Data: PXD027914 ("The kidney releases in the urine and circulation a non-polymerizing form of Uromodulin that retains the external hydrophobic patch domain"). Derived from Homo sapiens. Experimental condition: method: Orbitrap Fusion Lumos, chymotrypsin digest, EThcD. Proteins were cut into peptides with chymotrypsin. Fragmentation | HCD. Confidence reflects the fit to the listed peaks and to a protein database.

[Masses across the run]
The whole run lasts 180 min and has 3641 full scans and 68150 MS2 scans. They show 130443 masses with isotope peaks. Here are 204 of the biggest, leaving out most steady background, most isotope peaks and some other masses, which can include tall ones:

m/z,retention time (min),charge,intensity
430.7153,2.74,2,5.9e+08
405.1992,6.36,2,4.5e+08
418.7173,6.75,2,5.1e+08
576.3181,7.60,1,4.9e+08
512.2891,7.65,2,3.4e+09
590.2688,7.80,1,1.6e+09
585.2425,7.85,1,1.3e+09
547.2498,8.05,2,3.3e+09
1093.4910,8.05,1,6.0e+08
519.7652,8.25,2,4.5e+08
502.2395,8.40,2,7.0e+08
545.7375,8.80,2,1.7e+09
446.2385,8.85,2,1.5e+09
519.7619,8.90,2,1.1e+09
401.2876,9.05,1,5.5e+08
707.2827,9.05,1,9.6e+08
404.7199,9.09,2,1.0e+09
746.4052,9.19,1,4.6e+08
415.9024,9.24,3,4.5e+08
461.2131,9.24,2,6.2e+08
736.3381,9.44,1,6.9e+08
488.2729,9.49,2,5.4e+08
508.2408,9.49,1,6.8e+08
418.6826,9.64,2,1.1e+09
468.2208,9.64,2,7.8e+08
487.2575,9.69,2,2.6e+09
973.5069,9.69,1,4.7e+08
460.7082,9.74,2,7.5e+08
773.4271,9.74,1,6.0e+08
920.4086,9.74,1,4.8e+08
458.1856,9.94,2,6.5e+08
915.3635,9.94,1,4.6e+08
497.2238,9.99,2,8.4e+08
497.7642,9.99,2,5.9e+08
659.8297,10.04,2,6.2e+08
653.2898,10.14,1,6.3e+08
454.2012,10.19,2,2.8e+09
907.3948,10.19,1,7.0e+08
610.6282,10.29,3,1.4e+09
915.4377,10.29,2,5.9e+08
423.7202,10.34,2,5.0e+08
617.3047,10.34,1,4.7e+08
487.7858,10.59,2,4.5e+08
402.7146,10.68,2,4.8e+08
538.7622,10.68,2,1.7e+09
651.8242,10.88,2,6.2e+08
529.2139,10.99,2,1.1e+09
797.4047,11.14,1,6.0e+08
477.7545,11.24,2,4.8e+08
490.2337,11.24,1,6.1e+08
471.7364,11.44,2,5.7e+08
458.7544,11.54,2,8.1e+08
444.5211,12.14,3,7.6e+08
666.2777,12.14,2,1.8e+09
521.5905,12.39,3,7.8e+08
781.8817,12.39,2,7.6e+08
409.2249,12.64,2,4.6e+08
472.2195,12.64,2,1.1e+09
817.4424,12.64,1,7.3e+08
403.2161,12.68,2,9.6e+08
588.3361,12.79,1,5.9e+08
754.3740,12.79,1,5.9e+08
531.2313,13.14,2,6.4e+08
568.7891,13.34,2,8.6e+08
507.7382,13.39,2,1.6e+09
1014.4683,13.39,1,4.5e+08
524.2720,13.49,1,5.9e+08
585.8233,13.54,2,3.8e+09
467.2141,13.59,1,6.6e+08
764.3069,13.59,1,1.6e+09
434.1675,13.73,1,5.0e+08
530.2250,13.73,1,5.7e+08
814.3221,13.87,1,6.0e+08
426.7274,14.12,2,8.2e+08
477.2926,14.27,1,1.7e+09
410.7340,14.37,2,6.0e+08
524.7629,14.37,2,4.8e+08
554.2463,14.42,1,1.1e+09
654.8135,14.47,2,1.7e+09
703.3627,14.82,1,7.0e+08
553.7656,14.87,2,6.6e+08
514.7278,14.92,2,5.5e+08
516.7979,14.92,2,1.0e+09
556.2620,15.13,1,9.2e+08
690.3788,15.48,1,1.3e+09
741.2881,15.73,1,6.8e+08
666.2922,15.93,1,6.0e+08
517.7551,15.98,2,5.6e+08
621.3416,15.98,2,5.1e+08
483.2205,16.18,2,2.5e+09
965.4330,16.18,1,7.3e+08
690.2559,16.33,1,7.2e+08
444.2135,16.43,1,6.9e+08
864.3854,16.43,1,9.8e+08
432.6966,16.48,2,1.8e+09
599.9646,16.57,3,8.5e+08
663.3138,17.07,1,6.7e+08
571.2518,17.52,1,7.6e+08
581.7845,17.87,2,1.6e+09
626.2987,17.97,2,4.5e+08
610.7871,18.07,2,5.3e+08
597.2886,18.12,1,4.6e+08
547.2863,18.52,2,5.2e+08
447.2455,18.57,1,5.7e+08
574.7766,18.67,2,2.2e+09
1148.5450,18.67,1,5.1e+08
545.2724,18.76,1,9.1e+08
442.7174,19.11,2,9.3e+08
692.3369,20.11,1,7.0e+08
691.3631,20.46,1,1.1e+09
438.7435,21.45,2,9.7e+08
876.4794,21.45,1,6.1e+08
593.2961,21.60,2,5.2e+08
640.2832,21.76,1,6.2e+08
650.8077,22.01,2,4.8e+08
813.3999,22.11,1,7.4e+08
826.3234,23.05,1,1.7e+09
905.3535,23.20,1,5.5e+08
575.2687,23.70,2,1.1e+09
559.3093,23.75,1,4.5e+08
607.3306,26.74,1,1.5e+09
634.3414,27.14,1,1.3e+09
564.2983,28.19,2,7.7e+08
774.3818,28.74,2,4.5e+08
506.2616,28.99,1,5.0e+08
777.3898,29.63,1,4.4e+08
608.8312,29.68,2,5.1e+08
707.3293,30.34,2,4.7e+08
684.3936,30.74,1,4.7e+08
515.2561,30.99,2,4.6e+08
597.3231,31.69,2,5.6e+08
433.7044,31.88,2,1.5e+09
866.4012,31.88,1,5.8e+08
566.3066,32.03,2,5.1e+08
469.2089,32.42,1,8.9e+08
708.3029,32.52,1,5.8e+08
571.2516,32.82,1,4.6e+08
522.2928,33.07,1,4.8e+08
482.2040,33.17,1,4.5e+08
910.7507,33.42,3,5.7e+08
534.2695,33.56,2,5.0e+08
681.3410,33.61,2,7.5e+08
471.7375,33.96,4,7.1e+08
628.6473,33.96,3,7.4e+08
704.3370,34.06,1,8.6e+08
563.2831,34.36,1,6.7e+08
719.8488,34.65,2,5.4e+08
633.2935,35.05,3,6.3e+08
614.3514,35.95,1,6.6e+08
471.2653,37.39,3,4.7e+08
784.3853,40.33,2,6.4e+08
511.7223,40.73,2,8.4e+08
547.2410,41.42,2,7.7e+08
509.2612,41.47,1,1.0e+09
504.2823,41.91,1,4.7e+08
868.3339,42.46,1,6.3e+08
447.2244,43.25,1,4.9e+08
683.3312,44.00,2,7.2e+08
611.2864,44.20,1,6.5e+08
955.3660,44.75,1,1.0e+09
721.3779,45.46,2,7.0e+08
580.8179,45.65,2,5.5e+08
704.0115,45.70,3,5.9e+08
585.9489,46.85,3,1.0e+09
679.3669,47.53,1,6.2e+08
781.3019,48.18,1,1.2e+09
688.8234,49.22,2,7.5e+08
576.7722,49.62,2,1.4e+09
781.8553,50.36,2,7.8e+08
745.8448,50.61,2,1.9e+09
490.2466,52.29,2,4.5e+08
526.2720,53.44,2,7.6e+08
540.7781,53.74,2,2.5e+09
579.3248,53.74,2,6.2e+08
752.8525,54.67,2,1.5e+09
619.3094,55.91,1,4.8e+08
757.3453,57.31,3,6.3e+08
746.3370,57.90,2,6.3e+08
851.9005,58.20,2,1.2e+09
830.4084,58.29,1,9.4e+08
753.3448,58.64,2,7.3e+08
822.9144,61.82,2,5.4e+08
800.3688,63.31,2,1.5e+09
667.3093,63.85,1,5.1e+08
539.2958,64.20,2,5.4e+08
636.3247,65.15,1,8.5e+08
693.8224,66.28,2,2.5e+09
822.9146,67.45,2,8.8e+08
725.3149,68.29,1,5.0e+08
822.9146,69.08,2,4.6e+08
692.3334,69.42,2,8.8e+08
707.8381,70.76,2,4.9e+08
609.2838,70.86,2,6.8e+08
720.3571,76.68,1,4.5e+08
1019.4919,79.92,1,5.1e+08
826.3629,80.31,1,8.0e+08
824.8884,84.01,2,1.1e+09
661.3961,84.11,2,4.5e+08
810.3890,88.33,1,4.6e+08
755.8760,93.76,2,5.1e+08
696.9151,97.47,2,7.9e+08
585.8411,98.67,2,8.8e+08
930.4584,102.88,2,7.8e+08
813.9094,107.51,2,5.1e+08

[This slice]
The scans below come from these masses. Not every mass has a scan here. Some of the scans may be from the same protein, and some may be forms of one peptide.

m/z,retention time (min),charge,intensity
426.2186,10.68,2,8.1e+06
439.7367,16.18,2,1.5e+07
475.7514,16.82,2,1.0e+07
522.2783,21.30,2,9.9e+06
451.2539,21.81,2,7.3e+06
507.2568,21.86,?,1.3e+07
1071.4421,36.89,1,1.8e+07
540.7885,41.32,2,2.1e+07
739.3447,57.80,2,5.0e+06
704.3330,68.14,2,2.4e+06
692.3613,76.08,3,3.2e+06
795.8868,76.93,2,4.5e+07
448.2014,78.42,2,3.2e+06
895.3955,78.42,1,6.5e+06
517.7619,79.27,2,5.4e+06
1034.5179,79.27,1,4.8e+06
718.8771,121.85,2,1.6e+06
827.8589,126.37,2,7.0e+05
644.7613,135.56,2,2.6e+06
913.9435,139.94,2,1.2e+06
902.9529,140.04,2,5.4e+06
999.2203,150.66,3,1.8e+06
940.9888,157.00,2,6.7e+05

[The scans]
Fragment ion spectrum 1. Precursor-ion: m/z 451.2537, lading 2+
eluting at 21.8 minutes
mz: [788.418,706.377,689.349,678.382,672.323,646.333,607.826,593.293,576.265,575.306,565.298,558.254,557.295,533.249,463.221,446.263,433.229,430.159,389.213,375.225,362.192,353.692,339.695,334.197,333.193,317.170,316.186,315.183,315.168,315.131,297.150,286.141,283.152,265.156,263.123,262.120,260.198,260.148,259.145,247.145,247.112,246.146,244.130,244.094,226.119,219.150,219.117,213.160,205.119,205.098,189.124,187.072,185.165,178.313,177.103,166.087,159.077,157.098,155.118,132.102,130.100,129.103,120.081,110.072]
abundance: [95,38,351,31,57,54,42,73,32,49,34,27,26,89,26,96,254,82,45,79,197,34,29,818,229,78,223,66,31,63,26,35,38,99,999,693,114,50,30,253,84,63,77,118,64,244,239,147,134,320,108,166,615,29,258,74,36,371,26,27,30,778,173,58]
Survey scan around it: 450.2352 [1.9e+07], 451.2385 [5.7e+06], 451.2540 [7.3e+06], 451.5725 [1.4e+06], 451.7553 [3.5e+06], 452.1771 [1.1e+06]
Best match: LVNEADKL (99%)
Fragment matches:
| m/z | ion |
|---|---|
| 185.17 | a2 |
| 689.35 | y6 |
| 213.16 | b2 |
| 260.20 | y2 |
| 446.26 | y4 |
| 788.42 | y7 |
| 375.23 | y3 |
| 672.32 | y6-17 |
| 575.31 | y5 |
| 132.10 | y1 |
| 557.30 | y5-18 |

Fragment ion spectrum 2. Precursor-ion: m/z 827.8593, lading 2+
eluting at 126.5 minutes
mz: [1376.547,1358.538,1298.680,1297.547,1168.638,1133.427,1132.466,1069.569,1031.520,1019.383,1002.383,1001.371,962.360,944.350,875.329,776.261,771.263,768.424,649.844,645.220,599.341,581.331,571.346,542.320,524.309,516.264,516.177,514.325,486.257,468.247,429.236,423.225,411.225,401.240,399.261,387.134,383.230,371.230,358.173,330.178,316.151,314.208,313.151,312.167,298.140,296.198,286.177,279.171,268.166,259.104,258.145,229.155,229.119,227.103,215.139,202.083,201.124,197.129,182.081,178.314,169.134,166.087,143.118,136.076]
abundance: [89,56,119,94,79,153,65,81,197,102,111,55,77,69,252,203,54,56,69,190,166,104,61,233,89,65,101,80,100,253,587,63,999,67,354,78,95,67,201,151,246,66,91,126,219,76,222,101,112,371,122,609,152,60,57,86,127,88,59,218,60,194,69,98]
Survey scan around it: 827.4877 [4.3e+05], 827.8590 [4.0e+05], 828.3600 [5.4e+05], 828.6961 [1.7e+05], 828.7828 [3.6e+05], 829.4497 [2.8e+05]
Best match: SNGVPEC[Carbamidomethyl]EEMVSGLF (99%)
Fragment matches:
| m/z | ion |
|---|---|
| 259.10 | b3 |
| 358.17 | b4 |
| 166.09 | y1 |
| 1133.43 | b10 |
| 330.18 | a4 |
| 1002.38 | b9 |
| 279.17 | y2 |
| 1297.55 | y11 |
| 1376.55 | b13 |
| 202.08 | b2 |
| 423.23 | y4 |
| 1358.54 | b13-18 |

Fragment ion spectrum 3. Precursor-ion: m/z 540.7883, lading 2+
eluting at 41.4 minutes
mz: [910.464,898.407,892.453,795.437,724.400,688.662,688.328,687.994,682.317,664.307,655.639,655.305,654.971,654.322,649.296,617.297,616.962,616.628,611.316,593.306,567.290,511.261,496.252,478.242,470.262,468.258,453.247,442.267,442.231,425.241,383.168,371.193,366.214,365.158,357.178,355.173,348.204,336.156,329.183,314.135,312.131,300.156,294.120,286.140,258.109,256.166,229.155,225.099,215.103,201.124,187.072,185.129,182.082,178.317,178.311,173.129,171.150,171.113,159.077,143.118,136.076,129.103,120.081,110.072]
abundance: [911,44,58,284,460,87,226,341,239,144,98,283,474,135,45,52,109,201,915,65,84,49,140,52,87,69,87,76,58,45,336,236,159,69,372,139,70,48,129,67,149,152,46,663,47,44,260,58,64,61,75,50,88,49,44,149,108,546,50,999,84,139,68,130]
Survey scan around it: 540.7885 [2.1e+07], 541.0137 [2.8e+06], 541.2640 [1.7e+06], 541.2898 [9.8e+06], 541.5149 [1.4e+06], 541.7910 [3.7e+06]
Best match: AVDALASSHPL (99%)
Fragment matches:
| m/z | ion |
|---|---|
| 143.12 | a2 |
| 611.32 | y6 |
| 910.46 | y9 |
| 286.14 | b3 |
| 171.11 | b2 |
| 724.40 | y7 |
| 357.18 | b4 |
| 383.17 | int(ASSH) |
| 795.44 | y8 |
| 229.16 | y2 |
| 371.19 | int(DALA) |
| 366.21 | y3 |
| 300.16 | int(DAL) |
| 312.13 | int(SSH) |
| 110.07 | imm. H |
| 329.18 | a4 |
| 453.25 | y4 |
| 470.26 | b5 |
| 442.27 | a5 |
| 187.07 | int(DA) |
| 348.20 | y3-18 |
| 593.31 | y6-18 |
| 215.10 | int(VD) |
| 892.45 | y9-18 |
| 225.10 | int(SH) |
| 185.13 | int(AL) |
| 159.08 | int(AS) |
| 294.12 | int(SSH-18) |
| 256.17 | int(ALA) |

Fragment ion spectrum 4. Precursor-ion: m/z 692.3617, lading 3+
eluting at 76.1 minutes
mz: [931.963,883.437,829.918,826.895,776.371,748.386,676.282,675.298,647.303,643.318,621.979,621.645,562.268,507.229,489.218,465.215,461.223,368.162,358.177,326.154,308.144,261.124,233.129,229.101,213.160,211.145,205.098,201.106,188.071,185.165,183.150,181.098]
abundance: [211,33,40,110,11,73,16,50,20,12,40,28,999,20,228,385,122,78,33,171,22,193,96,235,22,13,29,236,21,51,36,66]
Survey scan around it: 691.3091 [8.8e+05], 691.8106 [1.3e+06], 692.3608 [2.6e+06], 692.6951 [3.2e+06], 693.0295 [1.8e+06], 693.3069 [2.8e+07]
Best match: IVPITSIRDGRQQQDYW (90%)
Fragment matches:
| m/z | ion |
|---|---|
| 931.96 | y15^2+ |
| 826.90 | y13^2+ |
| 368.16 | y2 |
| 185.17 | a2 |
| 621.98 | y15^3+ M+1 |
| 883.44 | y14^2+ |
| 205.10 | y1 |
| 621.65 | y15^3+ |
| 213.16 | b2 |
| 776.37 | y12^2+ |

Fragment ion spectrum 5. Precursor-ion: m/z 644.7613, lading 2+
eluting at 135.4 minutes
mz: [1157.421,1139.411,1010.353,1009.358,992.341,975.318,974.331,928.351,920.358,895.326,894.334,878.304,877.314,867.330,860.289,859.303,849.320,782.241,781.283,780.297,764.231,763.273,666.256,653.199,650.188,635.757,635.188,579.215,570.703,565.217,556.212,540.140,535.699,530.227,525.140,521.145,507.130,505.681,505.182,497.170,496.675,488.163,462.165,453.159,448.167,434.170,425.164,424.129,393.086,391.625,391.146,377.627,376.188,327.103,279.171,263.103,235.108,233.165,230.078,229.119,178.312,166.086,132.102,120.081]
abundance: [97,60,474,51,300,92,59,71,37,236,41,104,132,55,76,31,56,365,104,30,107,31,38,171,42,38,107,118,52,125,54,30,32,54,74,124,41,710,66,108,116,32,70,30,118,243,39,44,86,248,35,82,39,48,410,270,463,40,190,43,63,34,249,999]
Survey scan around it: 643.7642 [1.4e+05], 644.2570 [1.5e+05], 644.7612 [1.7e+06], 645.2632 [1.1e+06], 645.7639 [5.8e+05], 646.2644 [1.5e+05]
Best match: unknown

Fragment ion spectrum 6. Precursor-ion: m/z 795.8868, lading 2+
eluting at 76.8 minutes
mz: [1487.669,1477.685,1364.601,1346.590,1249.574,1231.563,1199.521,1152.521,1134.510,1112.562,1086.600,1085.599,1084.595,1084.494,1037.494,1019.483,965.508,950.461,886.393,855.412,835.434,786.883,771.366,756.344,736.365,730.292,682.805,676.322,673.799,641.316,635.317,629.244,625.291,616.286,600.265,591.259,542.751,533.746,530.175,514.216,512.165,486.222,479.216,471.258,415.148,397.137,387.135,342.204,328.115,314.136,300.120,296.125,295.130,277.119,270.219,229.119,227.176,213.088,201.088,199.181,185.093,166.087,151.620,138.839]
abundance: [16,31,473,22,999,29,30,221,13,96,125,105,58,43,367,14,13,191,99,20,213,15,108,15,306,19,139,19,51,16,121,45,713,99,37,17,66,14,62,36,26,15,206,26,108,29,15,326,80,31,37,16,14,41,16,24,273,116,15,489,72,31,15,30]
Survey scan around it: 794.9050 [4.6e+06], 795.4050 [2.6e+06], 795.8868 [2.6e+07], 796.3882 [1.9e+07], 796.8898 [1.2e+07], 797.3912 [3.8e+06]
Best match: LLDPDSN[Deamidated]VTRPSEF (99%)
Fragment matches:
| m/z | ion |
|---|---|
| 1249.57 | y11 |
| 625.29 | y11^2+ |
| 199.18 | a2 |
| 1364.60 | y12 |
| 1037.49 | y9 |
| 342.20 | b3 |
| 736.37 | y6 |
| 227.18 | b2 |
| 1152.52 | y10 |
| 835.43 | y7 |
| 479.22 | y4 |
| 950.46 | y8 |
| 682.81 | y12^2+ |
| 635.32 | y5 |
| 213.09 | int(DP) |
| 415.15 | int(DPDS) |
| 616.29 | y11-18^2+ |
| 1112.56 | b10 |
| 328.12 | int(DPD) |
| 185.09 | int(PS) |
| 673.80 | y12-18^2+ |
| 277.12 | y2-18 |
| 300.12 | int(PDS) |
| 514.22 | int(PDSN[Deamidated]V) |
| 166.09 | y1 |
| 1477.69 | y13 |
| 314.14 | int(PSE) |
| 1231.56 | y11-18 |
| 229.12 | int(LD) |
| 1346.59 | y12-18 |
| 855.41 | b8 |
| 296.13 | int(PSE-18) |
| 641.32 | b6 |
| 786.88 | prec-18^2+ |
| 756.34 | b7 |
| 295.13 | y2 |
| 1019.48 | y9-18 |
| 1134.51 | y10-18 |

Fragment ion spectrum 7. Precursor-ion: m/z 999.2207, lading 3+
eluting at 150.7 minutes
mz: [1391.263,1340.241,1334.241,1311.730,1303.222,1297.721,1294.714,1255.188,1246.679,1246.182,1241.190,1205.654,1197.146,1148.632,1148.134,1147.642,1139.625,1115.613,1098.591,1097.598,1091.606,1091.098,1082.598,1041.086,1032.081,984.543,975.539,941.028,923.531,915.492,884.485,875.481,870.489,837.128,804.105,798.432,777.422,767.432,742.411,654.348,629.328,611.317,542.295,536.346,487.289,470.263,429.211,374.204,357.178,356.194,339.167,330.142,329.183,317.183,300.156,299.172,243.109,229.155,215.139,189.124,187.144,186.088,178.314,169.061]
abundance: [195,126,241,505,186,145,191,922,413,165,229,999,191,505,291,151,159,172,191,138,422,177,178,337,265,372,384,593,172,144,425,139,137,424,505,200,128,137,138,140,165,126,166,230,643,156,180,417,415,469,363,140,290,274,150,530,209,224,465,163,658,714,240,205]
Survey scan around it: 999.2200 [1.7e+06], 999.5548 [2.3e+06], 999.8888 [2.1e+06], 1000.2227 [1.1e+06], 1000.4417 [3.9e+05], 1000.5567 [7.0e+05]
Best match: TLNPDLIRKQDATSTIISITNNVIGQGL (99%)
Fragment matches:
| m/z | ion |
|---|---|
| 1205.65 | b22^2+ |
| 1255.19 | b23^2+ |
| 186.09 | int(GQ) |
| 187.14 | a2 |
| 487.29 | y5 |
| 941.03 | b17^2+ |
| 299.17 | y3-18 |
| 1311.73 | b24^2+ |
| 1148.63 | b21^2+ |
| 356.19 | y4-18 |
| 215.14 | b2 |
| 884.49 | b16^2+ |
| 1091.61 | b20^2+ |
| 374.20 | y4 |
| 357.18 | y4-17 |
| 1246.68 | b23-17^2+ |
| 975.54 | b18-18^2+ |
| 984.54 | b18^2+ |
| 1041.09 | b19^2+ |
| 329.18 | b3 |
| 317.18 | y3 |
| 1032.08 | b19-18^2+ |
| 1334.24 | y25^2+ |
| 243.11 | int(GQG) |
| 1391.26 | y26^2+ |
| 1098.59 | y11-17 |
| 1294.71 | b11 |
| 1197.15 | b22-17^2+ |
| 1303.22 | b24-17^2+ |
| 429.21 | int(TNNV) |
| 1082.60 | b20-18^2+ |
| 1115.61 | y11 |
| 923.53 | b8 |
| 1246.18 | b23-18^2+ |
| 189.12 | y2 |
| 1139.63 | b21-18^2+ |
| 470.26 | y5-17 |
| 300.16 | y3-17 |
| 915.49 | y9 |
| 654.35 | b6 |
| 330.14 | int(TNN) |
| 875.48 | b16-18^2+ |
| 1097.60 | y11-18 |
| 767.43 | b7 |
| 777.42 | b14^2+ |
| 1340.24 | b25^2+ |

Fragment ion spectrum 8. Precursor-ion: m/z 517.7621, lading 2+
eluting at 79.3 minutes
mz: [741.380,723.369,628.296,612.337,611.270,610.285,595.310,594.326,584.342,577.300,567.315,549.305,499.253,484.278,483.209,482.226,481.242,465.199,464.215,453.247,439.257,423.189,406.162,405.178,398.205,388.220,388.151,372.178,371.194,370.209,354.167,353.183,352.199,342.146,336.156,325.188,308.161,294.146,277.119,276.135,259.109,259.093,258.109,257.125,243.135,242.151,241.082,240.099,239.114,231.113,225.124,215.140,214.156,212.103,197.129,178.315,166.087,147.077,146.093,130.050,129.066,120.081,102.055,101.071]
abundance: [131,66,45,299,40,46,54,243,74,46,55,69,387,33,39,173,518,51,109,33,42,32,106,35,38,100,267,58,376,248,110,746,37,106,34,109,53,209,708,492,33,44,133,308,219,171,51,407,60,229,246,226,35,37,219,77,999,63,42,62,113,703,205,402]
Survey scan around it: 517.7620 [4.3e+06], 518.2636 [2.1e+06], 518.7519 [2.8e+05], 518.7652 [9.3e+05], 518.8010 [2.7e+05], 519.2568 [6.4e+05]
Best match: ELQQLEQF (98%)
Fragment matches:
| m/z | ion |
|---|---|
| 166.09 | y1 |
| 353.18 | b3-18 |
| 277.12 | y2-17 |
| 120.08 | imm. F |
| 481.24 | b4-18 |
| 276.14 | y2-18 |
| 240.10 | int(EQ-18) |
| 101.07 | imm. Q |
| 499.25 | b4 |
| 371.19 | b3 |
| 257.13 | int(QQ) |
| 612.34 | b5 |
| 370.21 | int(LQQ) |
| 225.12 | b2-18 |
| 594.33 | b5-18 |
| 215.14 | a2 |
| 243.14 | b2 |
| 294.15 | y2 |
| 102.06 | a1 |
| 482.23 | b4-17 |
| 242.15 | int(LQ) |
| 258.11 | int(EQ) |
| 741.38 | b6 |
| 354.17 | b3-17 |
| 406.16 | y3-17 |
| 584.34 | a5 |
| 723.37 | b6-18 |
| 595.31 | b5-17 |
| 405.18 | y3-18 |
| 214.16 | int(LQ-28) |
| 423.19 | y3 |

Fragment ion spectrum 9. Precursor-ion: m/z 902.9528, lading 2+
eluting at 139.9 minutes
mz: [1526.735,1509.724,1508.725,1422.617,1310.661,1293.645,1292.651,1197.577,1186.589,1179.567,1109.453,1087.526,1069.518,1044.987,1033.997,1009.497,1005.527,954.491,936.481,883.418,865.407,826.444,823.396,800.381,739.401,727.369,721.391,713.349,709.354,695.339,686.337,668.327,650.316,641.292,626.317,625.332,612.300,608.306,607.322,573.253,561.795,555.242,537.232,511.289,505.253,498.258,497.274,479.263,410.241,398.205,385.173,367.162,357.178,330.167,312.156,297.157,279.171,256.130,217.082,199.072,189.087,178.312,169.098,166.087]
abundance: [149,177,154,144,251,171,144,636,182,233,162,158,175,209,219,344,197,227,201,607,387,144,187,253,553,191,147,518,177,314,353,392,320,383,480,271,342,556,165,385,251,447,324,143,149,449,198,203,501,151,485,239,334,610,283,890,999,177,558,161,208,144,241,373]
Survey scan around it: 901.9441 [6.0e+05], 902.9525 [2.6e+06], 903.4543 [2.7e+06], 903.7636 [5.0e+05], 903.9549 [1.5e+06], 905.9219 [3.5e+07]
Best match: STPASEINTPAQISELF (99%)
Fragment matches:
| m/z | ion |
|---|---|
| 279.17 | y2 |
| 297.16 | int(PAQ) |
| 1197.58 | b12 |
| 330.17 | int(SEI) |
| 883.42 | b9-18 |
| 410.24 | int(PAQI) |
| 385.17 | int(PASE) |
| 626.32 | int(PAQISE) |
| 498.26 | int(PASEI) |
| 555.24 | b6-18 |
| 668.33 | b7-18 |
| 573.25 | b6 |
| 166.09 | y1 |
| 686.34 | b7 |
| 612.30 | int(PASEIN) |
| 357.18 | b4 |
| 312.16 | int(SEI-18) |
| 800.38 | b8 |
| 1310.66 | b13 |
| 1179.57 | b12-18 |
| 189.09 | b2 |
| 497.27 | int(PAQIS) |
| 1005.53 | y9 |
| 1509.72 | b15-17 |
| 256.13 | int(PAS) |
| 1069.52 | b11 |
| 1293.65 | b13-17 |
| 1508.73 | b15-18 |
| 398.21 | int(TPAQ) |
| 1526.74 | b15 |
| 1292.65 | b13-18 |

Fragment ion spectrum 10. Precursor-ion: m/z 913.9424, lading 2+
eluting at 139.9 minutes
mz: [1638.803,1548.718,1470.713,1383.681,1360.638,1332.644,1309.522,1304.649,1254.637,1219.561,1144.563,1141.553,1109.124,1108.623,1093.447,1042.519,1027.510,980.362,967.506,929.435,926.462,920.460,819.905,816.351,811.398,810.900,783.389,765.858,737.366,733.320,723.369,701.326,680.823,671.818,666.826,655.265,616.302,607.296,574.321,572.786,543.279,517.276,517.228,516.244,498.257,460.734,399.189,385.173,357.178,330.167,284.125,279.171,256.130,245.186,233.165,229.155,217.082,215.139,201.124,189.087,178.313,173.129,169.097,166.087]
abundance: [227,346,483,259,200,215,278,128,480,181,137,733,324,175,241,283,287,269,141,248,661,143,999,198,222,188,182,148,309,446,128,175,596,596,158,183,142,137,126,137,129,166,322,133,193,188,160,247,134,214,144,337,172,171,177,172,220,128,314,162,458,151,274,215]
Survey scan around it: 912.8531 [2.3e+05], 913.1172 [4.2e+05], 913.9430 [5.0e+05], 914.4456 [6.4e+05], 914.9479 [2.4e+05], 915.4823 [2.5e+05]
Compared with scan 9, the neutral mass is about 21.98 Da heavier. Shared peaks include that scan's b2, b4, y1 and y2. Shifted by that mass: that scan's b15 to 1548.72, y9 to 1027.51.
Best match: STPASEINTPAQISELF with a sodium ion in place of a proton (+21.982 Da); the site is not settled (90%)
Fragment matches:
| m/z | ion |
|---|---|
| 1141.55 | y10 |
| 926.46 | y8 |
| 1470.71 | y13 |
| 1254.64 | y11 |
| 1548.72 | b15 |
| 279.17 | y2 |
| 517.23 | y4 |
| 1027.51 | y9 |
| 1383.68 | y12 |
| 385.17 | int(PASE) |
| 1638.80 | y15 |
| 811.40 | y7-18 |
| 166.09 | y1 |
| 330.17 | int(SEI) |
| 498.26 | int(PASEI) |
| 256.13 | int(PAS) |
| 189.09 | b2 |
| 357.18 | b4 |

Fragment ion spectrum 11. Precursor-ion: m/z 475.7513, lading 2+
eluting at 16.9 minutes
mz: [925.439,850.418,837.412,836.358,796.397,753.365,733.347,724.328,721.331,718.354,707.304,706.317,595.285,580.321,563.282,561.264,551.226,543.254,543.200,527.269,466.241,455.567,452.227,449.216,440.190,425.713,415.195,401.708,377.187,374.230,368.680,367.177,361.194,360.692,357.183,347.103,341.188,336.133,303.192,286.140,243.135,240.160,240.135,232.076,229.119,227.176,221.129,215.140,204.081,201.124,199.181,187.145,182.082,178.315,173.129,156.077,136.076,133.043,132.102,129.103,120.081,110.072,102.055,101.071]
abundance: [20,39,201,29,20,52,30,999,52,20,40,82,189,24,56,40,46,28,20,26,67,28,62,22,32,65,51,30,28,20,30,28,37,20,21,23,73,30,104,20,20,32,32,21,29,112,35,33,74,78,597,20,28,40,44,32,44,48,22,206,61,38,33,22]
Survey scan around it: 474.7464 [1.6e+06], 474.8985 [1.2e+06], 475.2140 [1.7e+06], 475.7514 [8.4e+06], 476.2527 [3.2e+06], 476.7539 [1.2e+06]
Best match: LIEERQY (95%)
Fragment matches:
| m/z | ion |
|---|---|
| 724.33 | y5 |
| 199.18 | a2 |
| 837.41 | y6 |
| 595.29 | y4 |
| 227.18 | b2 |
| 706.32 | y5-18 |
| 466.24 | y3 |
| 415.20 | int(EER) |
| 136.08 | imm. Y |
| 707.30 | y5-17 |
| 215.14 | int(IE-28) |
| 102.06 | imm. E |
| 543.25 | int(EERQ) |
| 182.08 | y1 |
| 449.22 | y3-17 |
| 101.07 | imm. Q |
| 243.14 | int(IE) |

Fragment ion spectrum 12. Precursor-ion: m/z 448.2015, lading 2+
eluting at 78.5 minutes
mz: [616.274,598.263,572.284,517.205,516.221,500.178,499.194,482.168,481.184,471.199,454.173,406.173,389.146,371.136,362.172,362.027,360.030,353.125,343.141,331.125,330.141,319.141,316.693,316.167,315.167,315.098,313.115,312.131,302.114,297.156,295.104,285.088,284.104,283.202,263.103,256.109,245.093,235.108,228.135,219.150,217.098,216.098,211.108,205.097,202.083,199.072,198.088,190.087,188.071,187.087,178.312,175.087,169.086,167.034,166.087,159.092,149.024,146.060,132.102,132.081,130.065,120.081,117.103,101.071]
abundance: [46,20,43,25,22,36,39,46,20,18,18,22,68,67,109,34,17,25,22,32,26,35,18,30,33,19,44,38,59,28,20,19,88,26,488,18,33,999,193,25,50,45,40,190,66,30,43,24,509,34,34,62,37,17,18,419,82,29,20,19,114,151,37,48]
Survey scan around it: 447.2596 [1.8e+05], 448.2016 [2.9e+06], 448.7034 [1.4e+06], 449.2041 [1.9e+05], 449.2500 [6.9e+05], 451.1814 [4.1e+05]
Best match: DFVQSNW (90%)
Fragment matches:
| m/z | ion |
|---|---|
| 235.11 | a2 |
| 263.10 | b2 |
| 159.09 | imm. W |
| 228.14 | int(VQ) |
| 205.10 | y1 |
| 120.08 | imm. F |
| 362.17 | b3 |
| 389.15 | y3-17 |
| 202.08 | int(SN) |
| 302.11 | y2-17 |
| 101.07 | imm. Q |
| 616.27 | y5-17 |
| 216.10 | int(QS) |
| 198.09 | int(QS-18) |
| 312.13 | int(QSN-18) |
| 319.14 | y2 |
| 187.09 | y1-18 |
| 245.09 | b2-18 |
| 315.17 | int(VQS) |
| 297.16 | int(VQS-18) |
| 330.14 | int(QSN) |
| 517.21 | y4-17 |
| 406.17 | y3 |
| 516.22 | y4-18 |

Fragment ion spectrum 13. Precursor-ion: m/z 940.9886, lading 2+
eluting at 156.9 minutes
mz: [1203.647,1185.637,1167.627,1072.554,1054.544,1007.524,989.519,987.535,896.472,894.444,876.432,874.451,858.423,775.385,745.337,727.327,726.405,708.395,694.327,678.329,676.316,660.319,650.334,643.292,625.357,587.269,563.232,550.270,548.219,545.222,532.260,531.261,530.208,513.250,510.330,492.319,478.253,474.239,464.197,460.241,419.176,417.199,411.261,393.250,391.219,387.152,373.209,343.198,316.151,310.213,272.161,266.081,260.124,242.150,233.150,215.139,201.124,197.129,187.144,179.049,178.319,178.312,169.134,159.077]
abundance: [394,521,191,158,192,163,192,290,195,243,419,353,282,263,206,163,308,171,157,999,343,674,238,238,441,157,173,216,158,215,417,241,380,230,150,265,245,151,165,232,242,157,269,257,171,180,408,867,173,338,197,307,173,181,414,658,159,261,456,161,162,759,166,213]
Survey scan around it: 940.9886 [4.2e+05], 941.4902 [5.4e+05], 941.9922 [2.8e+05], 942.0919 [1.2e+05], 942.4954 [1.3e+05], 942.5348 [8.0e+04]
Best match: TLQMGFPVITVDTSTGTL (99%)
Fragment matches:
| m/z | ion |
|---|---|
| 678.33 | b6 |
| 343.20 | b3 |
| 660.32 | b6-18 |
| 215.14 | b2 |
| 1185.64 | y12-18 |
| 187.14 | a2 |
| 625.36 | int(PVITVD) |
| 876.43 | y9-18 |
| 233.15 | y2 |
| 373.21 | y4-18 |
| 1203.65 | y12 |
| 874.45 | b8 |
| 676.32 | y7-18 |
| 310.21 | int(PVI) |
| 987.54 | b9 |
| 411.26 | int(PVIT) |
| 775.39 | b7 |
| 197.13 | b2-18 |
| 478.25 | y5 |
| 894.44 | y9 |
| 531.26 | b5 |
| 650.33 | a6 |
| 460.24 | y5-18 |
| 513.25 | b5-18 |
| 159.08 | int(TG) |
| 272.16 | y3-18 |
| 989.52 | y10-18 |
| 242.15 | int(LQ) |
| 260.12 | int(TGT) |
| 316.15 | int(TVD) |
| 391.22 | y4 |
| 464.20 | int(QMGF) |
| 1007.52 | y10 |
| 201.12 | int(TV) |
| 694.33 | y7 |
| 417.20 | int(TVDT) |
| 474.24 | b4 |
| 510.33 | int(PVITV) |

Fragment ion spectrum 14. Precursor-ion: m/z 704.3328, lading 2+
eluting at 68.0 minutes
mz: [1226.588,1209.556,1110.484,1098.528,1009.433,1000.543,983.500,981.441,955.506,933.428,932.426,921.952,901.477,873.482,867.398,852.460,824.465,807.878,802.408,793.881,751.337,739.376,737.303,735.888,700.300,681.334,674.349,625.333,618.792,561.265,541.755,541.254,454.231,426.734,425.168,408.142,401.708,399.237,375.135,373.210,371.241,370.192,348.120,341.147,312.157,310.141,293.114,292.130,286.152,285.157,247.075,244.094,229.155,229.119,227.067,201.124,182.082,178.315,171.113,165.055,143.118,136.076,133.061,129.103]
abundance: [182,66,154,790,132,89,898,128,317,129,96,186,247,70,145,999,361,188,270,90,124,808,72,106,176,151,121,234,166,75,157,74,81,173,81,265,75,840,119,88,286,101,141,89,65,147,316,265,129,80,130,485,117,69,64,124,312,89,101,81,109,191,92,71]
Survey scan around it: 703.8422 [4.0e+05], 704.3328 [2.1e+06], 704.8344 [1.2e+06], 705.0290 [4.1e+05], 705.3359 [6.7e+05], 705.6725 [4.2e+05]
Best match: REIPENLMDQY (99%)
Fragment matches:
| m/z | ion |
|---|---|
| 852.46 | b7 |
| 983.50 | b8 |
| 399.24 | b3 |
| 739.38 | b6 |
| 1098.53 | b9 |
| 244.09 | int(EN) |
| 824.47 | a7 |
| 955.51 | a8 |
| 293.11 | y2-17 |
| 182.08 | y1 |
| 371.24 | a3 |
| 408.14 | y3-17 |
| 292.13 | y2-18 |
| 625.33 | b5 |
| 136.08 | imm. Y |
| 1226.59 | b10 |
| 700.30 | int(PENLMD) |
| 426.73 | b7^2+ |
| 310.14 | y2 |
| 1009.43 | y8 |
| 247.08 | int(MD) |
| 286.15 | b2 |
| 375.14 | int(MDQ) |
| 370.19 | b6^2+ |
| 341.15 | int(PEN) |
| 454.23 | int(IPEN) |
| 425.17 | y3 |
| 541.25 | b9-17^2+ |
| 1209.56 | b10-17 |

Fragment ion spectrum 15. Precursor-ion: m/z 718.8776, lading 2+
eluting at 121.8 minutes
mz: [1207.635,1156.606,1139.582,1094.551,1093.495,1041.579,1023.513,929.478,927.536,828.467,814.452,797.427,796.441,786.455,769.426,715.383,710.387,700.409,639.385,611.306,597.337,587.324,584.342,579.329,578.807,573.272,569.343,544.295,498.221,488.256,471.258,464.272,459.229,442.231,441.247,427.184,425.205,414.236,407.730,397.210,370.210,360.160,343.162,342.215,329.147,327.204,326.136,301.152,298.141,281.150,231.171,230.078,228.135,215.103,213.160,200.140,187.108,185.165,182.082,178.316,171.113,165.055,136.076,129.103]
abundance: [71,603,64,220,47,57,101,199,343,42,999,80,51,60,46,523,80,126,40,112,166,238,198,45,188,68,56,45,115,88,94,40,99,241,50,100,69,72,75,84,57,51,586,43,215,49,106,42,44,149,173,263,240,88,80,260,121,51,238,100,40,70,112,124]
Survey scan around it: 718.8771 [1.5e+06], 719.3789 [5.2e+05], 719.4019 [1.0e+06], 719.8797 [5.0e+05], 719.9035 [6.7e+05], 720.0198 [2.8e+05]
Best match: NLKDLMVLNDVY (99%)
Fragment matches:
| m/z | ion |
|---|---|
| 814.45 | b7 |
| 1156.61 | b10 |
| 343.16 | int(LND) |
| 715.38 | b6 |
| 927.54 | b8 |
| 230.08 | int(ND) |
| 200.14 | a2 |
| 442.23 | int(VLND) |
| 228.14 | b2 |
| 182.08 | y1 |
| 329.15 | int(NDV) |
| 584.34 | b5 |
| 578.81 | b10^2+ |
| 281.15 | y2 |
| 187.11 | int(DV-28) |
| 136.08 | imm. Y |
| 459.23 | int(DLMV) |
| 471.26 | b4 |
| 488.26 | int(KDLM) |
| 215.10 | int(DV) |
| 213.16 | int(VL) |
| 797.43 | b7-17 |
| 407.73 | b7^2+ |
| 1139.58 | b10-17 |
| 786.46 | a7 |
| 1041.58 | b9 |
| 360.16 | int(DLM) |
| 185.17 | int(VL-28) |
| 796.44 | b7-18 |
| 327.20 | int(VLN) |
| 464.27 | b8^2+ |

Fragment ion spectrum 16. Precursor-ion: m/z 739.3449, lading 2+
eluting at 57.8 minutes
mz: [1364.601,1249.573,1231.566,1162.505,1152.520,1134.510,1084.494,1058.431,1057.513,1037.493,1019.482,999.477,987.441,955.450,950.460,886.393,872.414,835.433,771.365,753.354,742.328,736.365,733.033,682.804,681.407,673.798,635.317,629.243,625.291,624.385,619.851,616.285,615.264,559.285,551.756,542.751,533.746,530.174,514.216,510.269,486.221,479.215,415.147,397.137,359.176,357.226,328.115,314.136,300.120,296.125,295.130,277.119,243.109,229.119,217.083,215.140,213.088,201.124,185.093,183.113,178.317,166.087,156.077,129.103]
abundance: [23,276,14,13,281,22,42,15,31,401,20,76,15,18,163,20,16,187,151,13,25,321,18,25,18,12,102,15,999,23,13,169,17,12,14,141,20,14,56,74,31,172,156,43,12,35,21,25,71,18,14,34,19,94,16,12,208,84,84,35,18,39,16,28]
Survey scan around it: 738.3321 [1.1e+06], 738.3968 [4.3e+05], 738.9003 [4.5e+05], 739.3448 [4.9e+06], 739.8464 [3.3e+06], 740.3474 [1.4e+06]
Compared with scan 6, this peptide measures about 113.08 Da lighter. The peaks in common include scan 6's y7, y8, y9, y10, y11, y11^2+, y12 and y12^2+. Shifted by that mass: that scan's b3 to 229.12 (b2 here), b8 to 742.33 (b7 here), b10 to 999.48 (b9 here).
Best match: LDPDSN[Deamidated]VTRPSEF (99%)
Fragment matches:
| m/z | ion |
|---|---|
| 625.29 | y11^2+ |
| 1037.49 | y9 |
| 736.37 | y6 |
| 1152.52 | y10 |
| 1249.57 | y11 |
| 213.09 | int(DP) |
| 835.43 | y7 |
| 479.22 | y4 |
| 616.29 | y11-18^2+ |
| 950.46 | y8 |
| 415.15 | int(DPDS) |
| 635.32 | y5 |
| 229.12 | b2 |
| 185.09 | int(PS) |
| 201.12 | a2 |
| 999.48 | b9 |
| 300.12 | int(PDS) |
| 514.22 | int(PDSN[Deamidated]V) |
| 166.09 | y1 |
| 357.23 | int(VTR) |
| 277.12 | y2-18 |
| 314.14 | int(PSE) |
| 742.33 | b7 |
| 682.80 | y12^2+ |
| 1364.60 | y12 |
| 1134.51 | y10-18 |
| 328.12 | int(DPD) |
| 1019.48 | y9-18 |
| 296.13 | int(PSE-18) |
| 615.26 | int(PDSN[Deamidated]VT) |
| 217.08 | int(SE) |
| 1231.57 | y11-18 |
| 295.13 | y2 |
| 673.80 | y12-18^2+ |

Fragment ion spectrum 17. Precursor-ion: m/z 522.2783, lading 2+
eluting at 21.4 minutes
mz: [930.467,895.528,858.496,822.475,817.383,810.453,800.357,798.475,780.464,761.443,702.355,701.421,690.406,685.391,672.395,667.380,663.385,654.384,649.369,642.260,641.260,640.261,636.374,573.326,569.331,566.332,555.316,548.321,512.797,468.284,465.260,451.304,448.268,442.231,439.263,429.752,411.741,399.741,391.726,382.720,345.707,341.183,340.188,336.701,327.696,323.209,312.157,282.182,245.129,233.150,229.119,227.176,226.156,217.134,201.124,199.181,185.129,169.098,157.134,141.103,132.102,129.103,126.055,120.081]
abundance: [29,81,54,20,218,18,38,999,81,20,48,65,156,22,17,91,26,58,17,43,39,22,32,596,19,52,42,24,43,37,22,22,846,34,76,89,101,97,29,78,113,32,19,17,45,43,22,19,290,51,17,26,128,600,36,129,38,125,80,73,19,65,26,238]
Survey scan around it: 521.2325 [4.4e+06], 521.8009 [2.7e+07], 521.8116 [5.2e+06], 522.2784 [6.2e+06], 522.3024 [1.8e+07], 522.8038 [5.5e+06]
Best match: no peptide assigned

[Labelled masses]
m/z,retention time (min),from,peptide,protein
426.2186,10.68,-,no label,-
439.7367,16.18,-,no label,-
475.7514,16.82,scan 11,LIEERQY,ANPEP
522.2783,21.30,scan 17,no label,-
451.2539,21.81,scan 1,LVNEADKL,ANPEP
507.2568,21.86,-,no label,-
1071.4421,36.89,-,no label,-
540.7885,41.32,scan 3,AVDALASSHPL,ANPEP
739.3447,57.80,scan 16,LDPDSN[Deamidated]VTRPSEF,ANPEP
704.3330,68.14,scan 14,REIPENLMDQY,ANPEP
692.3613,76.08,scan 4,IVPITSIRDGRQQQDYW,ANPEP
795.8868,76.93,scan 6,LLDPDSN[Deamidated]VTRPSEF,ANPEP
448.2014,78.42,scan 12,DFVQSNW,ANPEP
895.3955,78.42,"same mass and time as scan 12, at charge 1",DFVQSNW,ANPEP
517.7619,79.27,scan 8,ELQQLEQF,ANPEP
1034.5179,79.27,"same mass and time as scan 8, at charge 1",ELQQLEQF,ANPEP
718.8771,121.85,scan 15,NLKDLMVLNDVY,ANPEP
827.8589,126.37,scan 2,SNGVPEC[Carbamidomethyl]EEMVSGLF,ANPEP
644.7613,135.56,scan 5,no label,-
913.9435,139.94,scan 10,"STPASEINTPAQISELF and a sodium ion in place of a proton (+21.982 Da), position not fixed by the fragments",ANPEP
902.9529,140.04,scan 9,STPASEINTPAQISELF,ANPEP
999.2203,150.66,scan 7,TLNPDLIRKQDATSTIISITNNVIGQGL,ANPEP
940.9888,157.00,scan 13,TLQMGFPVITVDTSTGTL,ANPEP

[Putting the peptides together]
- Scans 1, 2, 3, 4, 6, 7, 8, 9, 10, 11, 12, 13, 14, 15 and 16: 14 peptides of Aminopeptidase N (ANPEP, P15144). These scans cover residues 430-441, 445-472, 544-561, 567-580, 585-601, 686-692, 741-751, 762-776, 821-828, 848-875, 878-884 and 914-921 of its 967 residues.